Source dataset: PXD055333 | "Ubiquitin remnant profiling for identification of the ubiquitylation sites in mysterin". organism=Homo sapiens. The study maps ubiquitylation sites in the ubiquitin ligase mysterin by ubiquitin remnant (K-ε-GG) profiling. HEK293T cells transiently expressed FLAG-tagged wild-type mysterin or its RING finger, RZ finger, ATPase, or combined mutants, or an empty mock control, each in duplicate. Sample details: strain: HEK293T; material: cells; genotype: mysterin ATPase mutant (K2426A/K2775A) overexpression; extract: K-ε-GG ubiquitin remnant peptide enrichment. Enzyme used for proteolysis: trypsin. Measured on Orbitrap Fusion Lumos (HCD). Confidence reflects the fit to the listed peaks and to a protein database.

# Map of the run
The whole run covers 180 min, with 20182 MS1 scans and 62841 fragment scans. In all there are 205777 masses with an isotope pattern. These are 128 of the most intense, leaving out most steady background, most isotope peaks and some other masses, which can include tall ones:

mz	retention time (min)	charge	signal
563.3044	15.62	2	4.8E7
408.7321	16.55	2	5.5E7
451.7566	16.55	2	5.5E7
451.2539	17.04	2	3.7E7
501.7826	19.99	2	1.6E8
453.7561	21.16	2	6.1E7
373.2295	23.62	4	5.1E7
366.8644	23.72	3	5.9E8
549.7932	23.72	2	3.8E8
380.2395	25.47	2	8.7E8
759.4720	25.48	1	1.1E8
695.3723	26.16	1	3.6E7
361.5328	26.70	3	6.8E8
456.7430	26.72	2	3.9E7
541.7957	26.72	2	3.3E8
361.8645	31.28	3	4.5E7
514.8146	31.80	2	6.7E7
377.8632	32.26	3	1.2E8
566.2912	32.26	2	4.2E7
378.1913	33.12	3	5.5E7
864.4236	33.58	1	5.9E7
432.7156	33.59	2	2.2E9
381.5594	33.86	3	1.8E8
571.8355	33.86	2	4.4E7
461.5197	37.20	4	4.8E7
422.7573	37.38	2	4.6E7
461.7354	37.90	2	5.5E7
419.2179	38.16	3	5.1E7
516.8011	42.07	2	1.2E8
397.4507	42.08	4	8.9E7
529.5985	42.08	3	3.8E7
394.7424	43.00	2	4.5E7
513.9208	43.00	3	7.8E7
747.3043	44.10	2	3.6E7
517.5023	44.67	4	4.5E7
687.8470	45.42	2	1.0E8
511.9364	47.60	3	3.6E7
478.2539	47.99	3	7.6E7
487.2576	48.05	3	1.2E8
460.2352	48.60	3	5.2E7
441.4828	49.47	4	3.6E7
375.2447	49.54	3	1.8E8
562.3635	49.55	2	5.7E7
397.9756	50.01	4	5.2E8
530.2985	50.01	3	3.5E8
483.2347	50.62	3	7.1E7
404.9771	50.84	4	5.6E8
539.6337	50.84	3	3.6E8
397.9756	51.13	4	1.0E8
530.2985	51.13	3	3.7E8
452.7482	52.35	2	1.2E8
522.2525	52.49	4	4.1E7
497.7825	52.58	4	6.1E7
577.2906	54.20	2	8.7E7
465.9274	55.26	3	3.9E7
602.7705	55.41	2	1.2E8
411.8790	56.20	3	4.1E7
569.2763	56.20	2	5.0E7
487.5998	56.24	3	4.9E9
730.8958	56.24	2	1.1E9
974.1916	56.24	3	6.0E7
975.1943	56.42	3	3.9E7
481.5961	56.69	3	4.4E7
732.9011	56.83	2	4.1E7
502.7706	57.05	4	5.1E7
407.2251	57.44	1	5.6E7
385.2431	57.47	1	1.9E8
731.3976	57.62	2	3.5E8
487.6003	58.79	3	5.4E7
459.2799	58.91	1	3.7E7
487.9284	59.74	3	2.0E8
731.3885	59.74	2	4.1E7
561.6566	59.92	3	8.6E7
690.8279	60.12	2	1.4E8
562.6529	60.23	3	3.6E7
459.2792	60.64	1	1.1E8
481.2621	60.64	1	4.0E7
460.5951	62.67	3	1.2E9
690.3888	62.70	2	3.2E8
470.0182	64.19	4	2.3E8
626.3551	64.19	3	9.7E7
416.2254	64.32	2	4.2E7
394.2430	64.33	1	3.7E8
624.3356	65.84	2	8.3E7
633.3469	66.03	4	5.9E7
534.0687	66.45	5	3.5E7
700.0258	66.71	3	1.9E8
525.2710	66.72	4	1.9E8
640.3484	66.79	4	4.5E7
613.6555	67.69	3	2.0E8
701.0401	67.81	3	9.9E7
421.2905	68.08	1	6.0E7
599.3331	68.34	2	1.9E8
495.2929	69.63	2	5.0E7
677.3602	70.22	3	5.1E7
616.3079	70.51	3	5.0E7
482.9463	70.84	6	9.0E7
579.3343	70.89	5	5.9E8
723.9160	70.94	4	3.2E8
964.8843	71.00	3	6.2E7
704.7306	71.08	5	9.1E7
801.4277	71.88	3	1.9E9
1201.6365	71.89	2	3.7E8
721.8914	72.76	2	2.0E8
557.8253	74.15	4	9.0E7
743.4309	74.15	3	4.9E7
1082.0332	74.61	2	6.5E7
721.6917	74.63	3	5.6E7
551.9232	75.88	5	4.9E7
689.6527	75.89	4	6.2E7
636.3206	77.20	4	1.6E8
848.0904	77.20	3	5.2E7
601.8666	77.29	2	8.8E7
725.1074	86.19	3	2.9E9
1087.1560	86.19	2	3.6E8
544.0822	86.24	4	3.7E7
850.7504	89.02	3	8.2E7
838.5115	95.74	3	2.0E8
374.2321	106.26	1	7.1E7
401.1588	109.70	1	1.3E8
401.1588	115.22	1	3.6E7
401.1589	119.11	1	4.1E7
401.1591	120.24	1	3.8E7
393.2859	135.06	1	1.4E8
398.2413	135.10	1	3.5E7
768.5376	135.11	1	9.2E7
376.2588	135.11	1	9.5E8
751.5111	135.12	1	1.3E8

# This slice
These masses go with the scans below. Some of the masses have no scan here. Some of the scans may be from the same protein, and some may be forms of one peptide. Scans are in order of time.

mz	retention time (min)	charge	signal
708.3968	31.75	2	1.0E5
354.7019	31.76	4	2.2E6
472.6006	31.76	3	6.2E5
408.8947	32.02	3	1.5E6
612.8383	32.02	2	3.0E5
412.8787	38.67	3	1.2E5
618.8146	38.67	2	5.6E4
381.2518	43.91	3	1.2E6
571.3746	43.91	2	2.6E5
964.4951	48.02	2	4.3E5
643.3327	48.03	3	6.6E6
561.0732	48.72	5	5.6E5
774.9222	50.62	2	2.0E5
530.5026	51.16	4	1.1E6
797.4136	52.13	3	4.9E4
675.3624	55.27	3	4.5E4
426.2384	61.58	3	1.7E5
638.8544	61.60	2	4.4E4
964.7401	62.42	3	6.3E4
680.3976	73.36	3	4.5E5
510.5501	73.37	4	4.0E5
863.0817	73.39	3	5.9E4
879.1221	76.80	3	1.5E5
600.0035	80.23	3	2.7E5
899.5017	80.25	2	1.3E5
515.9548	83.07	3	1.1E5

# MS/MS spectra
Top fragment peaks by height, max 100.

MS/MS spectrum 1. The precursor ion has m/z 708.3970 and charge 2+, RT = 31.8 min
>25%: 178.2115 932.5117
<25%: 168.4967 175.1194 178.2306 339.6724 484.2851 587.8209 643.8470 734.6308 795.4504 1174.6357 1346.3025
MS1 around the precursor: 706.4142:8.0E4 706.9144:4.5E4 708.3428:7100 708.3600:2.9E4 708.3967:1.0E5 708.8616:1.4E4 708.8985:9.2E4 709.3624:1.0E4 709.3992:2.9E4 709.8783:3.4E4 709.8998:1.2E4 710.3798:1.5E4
Possible identities:
1) IQK[GG]HQEHILR [90%]
Fragment ions:
* 175.12 = y1
* 484.29 = b3
* 587.82 = y8++
* 795.45 = y6
* 932.51 = y7
* 1174.64 = y8

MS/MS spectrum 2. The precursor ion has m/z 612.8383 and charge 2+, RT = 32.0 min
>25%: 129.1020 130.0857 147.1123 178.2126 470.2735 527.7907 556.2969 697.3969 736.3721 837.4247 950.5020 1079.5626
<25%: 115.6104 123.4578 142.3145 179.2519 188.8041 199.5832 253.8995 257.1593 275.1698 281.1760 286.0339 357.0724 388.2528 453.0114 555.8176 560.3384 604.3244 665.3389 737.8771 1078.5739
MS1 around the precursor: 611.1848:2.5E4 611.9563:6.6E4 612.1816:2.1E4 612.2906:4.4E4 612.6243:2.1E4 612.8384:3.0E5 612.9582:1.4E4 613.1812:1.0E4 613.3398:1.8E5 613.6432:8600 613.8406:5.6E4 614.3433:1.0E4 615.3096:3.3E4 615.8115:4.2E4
Possible identities:
1) LGDK[GG]HATLQK [99%]
Fragment ions:
* 129.10 = y1-H2O
* 130.09 = y1-NH3
* 147.11 = y1
* 257.16 = y2-H2O
* 275.17 = y2
* 388.25 = y3
* 470.27 = y7++
* 527.79 = y8++
* 556.30 = y9++
* 560.34 = y5
* 604.32 = p-NH3++
* 665.34 = b5
* 697.40 = y6
* 736.37 = b6
* 837.42 = b7
* 950.50 = b8
* 1078.57 = b9

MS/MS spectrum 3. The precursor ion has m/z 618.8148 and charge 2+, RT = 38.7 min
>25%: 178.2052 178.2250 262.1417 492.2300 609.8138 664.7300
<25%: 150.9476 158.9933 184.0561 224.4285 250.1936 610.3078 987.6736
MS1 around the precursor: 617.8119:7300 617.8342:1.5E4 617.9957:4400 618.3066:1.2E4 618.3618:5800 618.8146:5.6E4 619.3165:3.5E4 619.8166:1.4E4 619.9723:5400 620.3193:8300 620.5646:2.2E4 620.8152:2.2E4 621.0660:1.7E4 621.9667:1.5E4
Possible identities:
1) QFNK[GG]LTEDK [90%]
Fragment ions:
* 262.14 = y2
* 492.23 = y4
* 609.81 = p-H2O++
* 610.31 = p-NH3++

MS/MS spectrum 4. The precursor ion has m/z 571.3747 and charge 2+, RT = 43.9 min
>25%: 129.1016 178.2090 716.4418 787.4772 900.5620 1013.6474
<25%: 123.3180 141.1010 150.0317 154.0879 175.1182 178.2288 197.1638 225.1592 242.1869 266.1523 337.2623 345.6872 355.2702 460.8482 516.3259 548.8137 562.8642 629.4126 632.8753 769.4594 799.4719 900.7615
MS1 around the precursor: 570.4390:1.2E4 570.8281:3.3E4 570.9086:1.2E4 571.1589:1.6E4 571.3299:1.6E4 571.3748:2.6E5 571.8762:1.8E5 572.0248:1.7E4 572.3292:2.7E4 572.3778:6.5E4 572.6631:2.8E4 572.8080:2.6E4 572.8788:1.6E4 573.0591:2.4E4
Possible identities:
1) KLLASLVK[GG]R [99%]
Fragment ions:
* 175.12 = y1
* 225.16 = b2-NH3
* 242.19 = b2
* 337.26 = b3-H2O
* 355.27 = b3
* 516.33 = y3
* 562.86 = p-NH3++
* 629.41 = y4
* 716.44 = y5
* 787.48 = y6
* 900.56 = y7
* 1013.65 = y8

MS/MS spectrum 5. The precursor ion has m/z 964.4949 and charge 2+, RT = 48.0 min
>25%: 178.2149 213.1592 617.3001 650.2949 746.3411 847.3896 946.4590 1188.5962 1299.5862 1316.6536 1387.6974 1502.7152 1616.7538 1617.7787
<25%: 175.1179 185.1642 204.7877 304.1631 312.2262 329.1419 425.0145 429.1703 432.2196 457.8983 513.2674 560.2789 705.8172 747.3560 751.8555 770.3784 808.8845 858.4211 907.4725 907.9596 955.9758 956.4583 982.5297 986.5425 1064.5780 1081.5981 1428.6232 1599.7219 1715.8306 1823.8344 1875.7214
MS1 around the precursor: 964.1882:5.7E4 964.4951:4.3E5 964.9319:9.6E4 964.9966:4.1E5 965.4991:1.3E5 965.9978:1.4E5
Possible identities:
1) VLVNDAQK[GG]VTEGQQER [99%]
Fragment ions:
* 175.12 = y1
* 185.16 = a2
* 213.16 = b2
* 304.16 = y2
* 312.23 = b3
* 429.17 = int. NDAQ
* 432.22 = y3
* 560.28 = y4
* 617.30 = y5
* 746.34 = y6
* 751.86 = y12++
* 808.88 = y13++
* 847.39 = y7
* 858.42 = y14++
* 946.46 = y8
* 955.98 = p-NH3++
* 982.53 = b8
* 1064.58 = b9-NH3
* 1081.60 = b9
* 1188.60 = y9
* 1316.65 = y10
* 1387.70 = y11
* 1502.72 = y12
* 1599.72 = y13-NH3
* 1616.75 = y13
* 1715.83 = y14

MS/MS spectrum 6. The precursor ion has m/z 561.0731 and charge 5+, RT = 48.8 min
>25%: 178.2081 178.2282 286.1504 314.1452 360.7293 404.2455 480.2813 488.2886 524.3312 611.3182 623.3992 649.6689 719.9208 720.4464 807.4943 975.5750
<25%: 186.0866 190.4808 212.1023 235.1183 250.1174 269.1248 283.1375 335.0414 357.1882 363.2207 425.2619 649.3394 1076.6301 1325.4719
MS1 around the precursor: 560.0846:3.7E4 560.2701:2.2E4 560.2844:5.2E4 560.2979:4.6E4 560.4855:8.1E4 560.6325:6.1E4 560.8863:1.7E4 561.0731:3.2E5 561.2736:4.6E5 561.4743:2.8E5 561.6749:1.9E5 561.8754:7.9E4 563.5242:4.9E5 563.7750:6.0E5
Possible identities: unassigned

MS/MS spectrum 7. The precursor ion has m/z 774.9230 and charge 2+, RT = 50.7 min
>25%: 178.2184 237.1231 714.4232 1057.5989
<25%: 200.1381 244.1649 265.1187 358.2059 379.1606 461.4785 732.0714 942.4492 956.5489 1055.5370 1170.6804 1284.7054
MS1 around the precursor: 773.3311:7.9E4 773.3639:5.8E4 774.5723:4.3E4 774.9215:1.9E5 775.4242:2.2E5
Possible identities:
1) TYNITK[GG]SVAVNPK [99%]
Fragment ions:
* 237.12 = a2
* 244.16 = y2
* 265.12 = b2
* 358.21 = y3
* 379.16 = b3
* 956.55 = y8
* 1057.60 = y9
* 1170.68 = y10

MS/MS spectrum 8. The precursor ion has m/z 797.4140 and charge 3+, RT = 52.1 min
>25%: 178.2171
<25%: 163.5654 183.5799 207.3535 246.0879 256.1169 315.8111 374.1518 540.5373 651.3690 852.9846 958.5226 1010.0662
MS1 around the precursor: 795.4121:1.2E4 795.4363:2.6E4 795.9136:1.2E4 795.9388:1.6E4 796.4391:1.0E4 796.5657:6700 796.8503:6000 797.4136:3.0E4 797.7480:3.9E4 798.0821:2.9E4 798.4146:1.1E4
Possible identities:
1) NMQTPDIQLVHHSAIQK[GG]STK [55%]
Fragment ions:
* 246.09 = b2
* 374.15 = b3
* 958.52 = y16++

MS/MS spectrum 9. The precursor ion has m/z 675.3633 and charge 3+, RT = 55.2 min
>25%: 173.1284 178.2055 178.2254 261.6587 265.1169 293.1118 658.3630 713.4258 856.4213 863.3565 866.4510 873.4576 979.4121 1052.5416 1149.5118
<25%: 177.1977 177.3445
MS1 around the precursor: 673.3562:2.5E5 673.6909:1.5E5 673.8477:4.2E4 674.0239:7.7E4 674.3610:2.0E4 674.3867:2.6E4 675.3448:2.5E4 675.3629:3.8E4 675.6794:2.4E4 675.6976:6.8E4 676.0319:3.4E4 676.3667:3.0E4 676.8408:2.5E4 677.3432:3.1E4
Possible identities:
1) STFQAHLAPVVC[Carbamidomethyl]PK[GG]QVK [75%]
2) STFQAHLAPVVC[Carbamidomethyl]PKQVK[GG] [15%]
Too few site-determining ions to place the modification firmly.
Fragment ions for the leading candidate:
* 713.43 = y5
* 856.42 = b8
* 873.46 = y6
* 1052.54 = b10

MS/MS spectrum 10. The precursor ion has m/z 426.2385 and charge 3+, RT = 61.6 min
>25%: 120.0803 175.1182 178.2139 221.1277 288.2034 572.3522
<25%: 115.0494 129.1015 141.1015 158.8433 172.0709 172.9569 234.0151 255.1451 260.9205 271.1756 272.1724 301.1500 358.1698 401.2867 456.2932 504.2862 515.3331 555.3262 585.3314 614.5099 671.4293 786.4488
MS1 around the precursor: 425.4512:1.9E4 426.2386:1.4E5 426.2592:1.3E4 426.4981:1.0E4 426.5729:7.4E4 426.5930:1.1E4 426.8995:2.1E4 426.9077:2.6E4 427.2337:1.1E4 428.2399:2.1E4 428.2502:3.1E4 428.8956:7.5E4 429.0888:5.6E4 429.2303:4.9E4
Possible identities:
1) TFK[GG]DVGNLLR [99%]
Fragment ions:
* 120.08 = Imm-F
* 172.07 = int. GN
* 175.12 = y1
* 221.13 = a2
* 271.18 = y2-NH3
* 288.20 = y2
* 358.17 = int. K[GG]D
* 401.29 = y3
* 515.33 = y4
* 555.33 = y5-NH3
* 572.35 = y5
* 671.43 = y6
* 786.45 = y7

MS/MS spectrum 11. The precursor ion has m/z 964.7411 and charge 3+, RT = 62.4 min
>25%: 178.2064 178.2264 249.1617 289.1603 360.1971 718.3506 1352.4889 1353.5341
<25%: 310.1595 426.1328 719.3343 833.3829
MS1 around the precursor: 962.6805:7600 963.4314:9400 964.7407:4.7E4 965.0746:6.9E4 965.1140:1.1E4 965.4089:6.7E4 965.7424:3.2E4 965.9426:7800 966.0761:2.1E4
Possible identities:
1) IYC[Carbamidomethyl]EDK[GG]QTFLQDC[Carbamidomethyl]EDDGETAAGGR [60%]
Fragment ions:
* 249.16 = a2
* 289.16 = y3
* 360.20 = y4
* 718.35 = y8
* 833.38 = y9
* 1352.49 = y13

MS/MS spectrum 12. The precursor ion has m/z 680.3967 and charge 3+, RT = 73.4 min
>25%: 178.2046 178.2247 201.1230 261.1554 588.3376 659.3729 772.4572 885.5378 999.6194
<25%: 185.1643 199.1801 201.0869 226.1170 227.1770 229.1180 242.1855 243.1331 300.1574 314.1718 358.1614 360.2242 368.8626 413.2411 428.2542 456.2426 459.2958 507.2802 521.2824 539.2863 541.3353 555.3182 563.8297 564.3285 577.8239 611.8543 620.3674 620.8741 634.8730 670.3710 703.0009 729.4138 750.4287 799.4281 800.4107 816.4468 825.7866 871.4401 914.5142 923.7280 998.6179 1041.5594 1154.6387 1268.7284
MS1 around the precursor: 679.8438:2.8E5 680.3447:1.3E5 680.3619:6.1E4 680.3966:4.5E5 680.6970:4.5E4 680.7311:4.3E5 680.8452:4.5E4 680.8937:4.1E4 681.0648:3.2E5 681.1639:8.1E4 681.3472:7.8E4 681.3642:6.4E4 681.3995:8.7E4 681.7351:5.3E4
Possible identities:
1) LKDAIEEK[GG]IIIAEVVNK [99%]
Fragment ions:
* 199.18 = int. II-CO
* 201.09 = int. AE
* 201.12 = int. EV-CO
* 227.18 = int. II
* 229.12 = int. EV
* 242.19 = b2
* 243.13 = int. IE
* 261.16 = y2
* 300.16 = int. DAI
* 314.17 = int. AIE
* 360.22 = y3
* 413.24 = int. IAEV
* 428.25 = b4
* 459.30 = y4
* 521.28 = b8++
* 541.34 = b5
* 577.82 = b9++
* 588.34 = y5
* 620.87 = y10++
* 659.37 = y6
* 670.37 = b6
* 772.46 = y7
* 799.43 = b7
* 885.54 = y8
* 998.62 = y9
* 999.62 = y9 iso1
* 1041.56 = b8
* 1154.64 = b9

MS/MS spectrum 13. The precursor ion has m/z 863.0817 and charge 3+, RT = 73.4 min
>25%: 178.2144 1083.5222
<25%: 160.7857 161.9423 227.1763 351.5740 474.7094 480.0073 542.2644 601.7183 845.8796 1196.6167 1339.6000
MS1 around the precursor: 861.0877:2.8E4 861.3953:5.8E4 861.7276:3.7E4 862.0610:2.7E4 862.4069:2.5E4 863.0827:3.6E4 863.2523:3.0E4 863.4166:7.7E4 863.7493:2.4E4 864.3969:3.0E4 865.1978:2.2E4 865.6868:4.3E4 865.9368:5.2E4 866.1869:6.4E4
Possible identities:
1) IIDK[GG]EGDDYEVIPNSNFYVSR [60%]
Fragment ions:
* 227.18 = b2
* 542.26 = y9++
* 1083.52 = y9
* 1196.62 = y10

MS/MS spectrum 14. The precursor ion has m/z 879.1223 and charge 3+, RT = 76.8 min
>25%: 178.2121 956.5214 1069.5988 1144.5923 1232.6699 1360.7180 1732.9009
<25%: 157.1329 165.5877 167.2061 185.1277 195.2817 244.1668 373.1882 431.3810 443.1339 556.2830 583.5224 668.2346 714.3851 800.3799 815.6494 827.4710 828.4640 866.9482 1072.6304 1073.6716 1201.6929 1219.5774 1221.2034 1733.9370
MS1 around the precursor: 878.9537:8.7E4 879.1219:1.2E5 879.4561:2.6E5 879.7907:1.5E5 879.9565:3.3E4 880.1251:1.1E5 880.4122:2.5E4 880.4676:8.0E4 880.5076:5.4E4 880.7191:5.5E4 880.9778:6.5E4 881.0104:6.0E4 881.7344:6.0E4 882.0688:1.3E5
Possible identities:
1) ALYPSSVGQPFQGAYLEINK[GG]NPK [90%]
Fragment ions:
* 157.13 = a2
* 185.13 = b2
* 244.17 = y2
* 373.19 = int. QPF
* 714.39 = y5
* 827.47 = y6
* 866.95 = y14++
* 956.52 = y7
* 1069.60 = y8
* 1144.59 = y20++
* 1232.67 = y9
* 1360.72 = y11
* 1732.90 = y14

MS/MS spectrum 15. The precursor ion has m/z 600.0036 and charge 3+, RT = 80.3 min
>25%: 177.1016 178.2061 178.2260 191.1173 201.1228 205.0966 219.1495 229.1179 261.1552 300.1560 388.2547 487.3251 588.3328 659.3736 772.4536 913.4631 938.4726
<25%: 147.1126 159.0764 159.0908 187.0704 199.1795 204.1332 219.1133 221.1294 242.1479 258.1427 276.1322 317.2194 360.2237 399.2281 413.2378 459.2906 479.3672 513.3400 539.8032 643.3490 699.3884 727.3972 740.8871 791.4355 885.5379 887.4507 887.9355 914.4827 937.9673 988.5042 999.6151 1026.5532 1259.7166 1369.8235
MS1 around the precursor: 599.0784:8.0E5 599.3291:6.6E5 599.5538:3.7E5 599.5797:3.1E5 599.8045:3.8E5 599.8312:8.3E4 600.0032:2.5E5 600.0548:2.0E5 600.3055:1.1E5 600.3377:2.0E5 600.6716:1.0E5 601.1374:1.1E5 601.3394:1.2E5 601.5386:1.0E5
Against scan 12, the neutral mass is about 241.18 Da lighter. Shared peaks include scan 12's y2, y3, y4, y5, y6, y7 and y8. Shifted by that mass: scan 12's b4 to 187.07 (b2 here), b5 to 300.16 (b3 here), b9 to 913.46 (b7 here).
Possible identities:
1) DAIEEK[GG]IIIAEVVNK [99%]
Fragment ions:
* 147.11 = y1
* 159.08 = a2
* 187.07 = b2
* 261.16 = y2
* 300.16 = b3
* 360.22 = y3
* 413.24 = int. IAEV
* 459.29 = y4
* 588.33 = y5
* 659.37 = y6
* 772.45 = y7
* 885.54 = y8
* 913.46 = b7
* 1026.55 = b8
* 1369.82 = y11

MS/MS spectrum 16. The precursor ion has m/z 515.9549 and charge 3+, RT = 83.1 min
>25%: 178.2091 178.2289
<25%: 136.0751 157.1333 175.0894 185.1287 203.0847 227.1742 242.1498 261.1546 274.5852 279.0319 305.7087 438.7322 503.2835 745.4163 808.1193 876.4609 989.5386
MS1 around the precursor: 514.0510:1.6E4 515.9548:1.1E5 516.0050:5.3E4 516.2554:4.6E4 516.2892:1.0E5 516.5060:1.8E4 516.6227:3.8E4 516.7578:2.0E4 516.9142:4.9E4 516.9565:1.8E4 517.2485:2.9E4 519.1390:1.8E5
Possible identities:
1) MAILQIMK[GG]ELNK [98%]
Fragment ions:
* 175.09 = a2
* 203.08 = b2
* 261.15 = y2
* 438.73 = y6++
* 503.28 = y4
* 745.42 = y5
* 876.46 = y6
* 989.54 = y7

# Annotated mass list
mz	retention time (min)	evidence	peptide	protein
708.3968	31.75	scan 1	IQK[GG]HQEHILR	TRIM28
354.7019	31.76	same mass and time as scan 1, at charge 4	IQK[GG]HQEHILR	TRIM28
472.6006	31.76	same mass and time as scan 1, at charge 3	IQK[GG]HQEHILR	TRIM28
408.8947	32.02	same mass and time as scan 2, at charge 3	LGDK[GG]HATLQK	TRIM28
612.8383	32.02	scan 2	LGDK[GG]HATLQK	TRIM28
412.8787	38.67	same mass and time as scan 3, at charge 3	QFNK[GG]LTEDK	TRIM28
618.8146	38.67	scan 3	QFNK[GG]LTEDK	TRIM28
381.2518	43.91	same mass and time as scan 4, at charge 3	KLLASLVK[GG]R	TRIM28
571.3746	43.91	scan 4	KLLASLVK[GG]R	TRIM28
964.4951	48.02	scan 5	VLVNDAQK[GG]VTEGQQER	TRIM28
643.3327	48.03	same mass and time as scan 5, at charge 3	VLVNDAQK[GG]VTEGQQER	TRIM28
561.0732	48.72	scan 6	unassigned	-
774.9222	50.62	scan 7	TYNITK[GG]SVAVNPK	SMC4
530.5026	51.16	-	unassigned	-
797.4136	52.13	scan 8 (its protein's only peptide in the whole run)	NMQTPDIQLVHHSAIQK[GG]STK (uncertain)	SGCE, if the peptide is right (rests on one peptide)
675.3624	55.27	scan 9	STFQAHLAPVVC[Carbamidomethyl]PK[GG]QVK (site uncertain)	IMPACT
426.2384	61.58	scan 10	TFK[GG]DVGNLLR	SMC4
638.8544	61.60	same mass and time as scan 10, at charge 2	TFK[GG]DVGNLLR	SMC4
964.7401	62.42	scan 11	IYC[Carbamidomethyl]EDK[GG]QTFLQDC[Carbamidomethyl]EDDGETAAGGR (uncertain)	IMPACT, if the peptide is right
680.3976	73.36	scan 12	LKDAIEEK[GG]IIIAEVVNK	MYO1B
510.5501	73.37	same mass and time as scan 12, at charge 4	LKDAIEEK[GG]IIIAEVVNK	MYO1B
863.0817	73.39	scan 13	IIDK[GG]EGDDYEVIPNSNFYVSR (uncertain)	SMC4, if the peptide is right
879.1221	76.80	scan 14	ALYPSSVGQPFQGAYLEINK[GG]NPK	MYO1B
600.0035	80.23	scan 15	DAIEEK[GG]IIIAEVVNK	MYO1B
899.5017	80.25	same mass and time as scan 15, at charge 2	DAIEEK[GG]IIIAEVVNK	MYO1B
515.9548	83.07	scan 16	MAILQIMK[GG]ELNK	TRIM28

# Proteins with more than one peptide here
- Scans 1, 2, 3, 4, 5 and 16: 6 peptides of Transcription intermediary factor 1-beta (TRIM28, Q13263). These scans cover residues 254-272, 297-308, 312-327, 338-347 and 771-779 of its 835 residues.
- Scans 7 and 10: 2 peptides of Structural maintenance of chromosomes protein 4 (SMC4, Q9NTJ3). These scans cover residues 205-214 and 1268-1280 of its 1288 residues. Scan 13 may belong here too.
- Scans 12, 14 and 15: 3 peptides of Unconventional myosin-Ib (MYO1B, O43795). These scans cover residues 953-975 and 979-995 of its 1136 residues.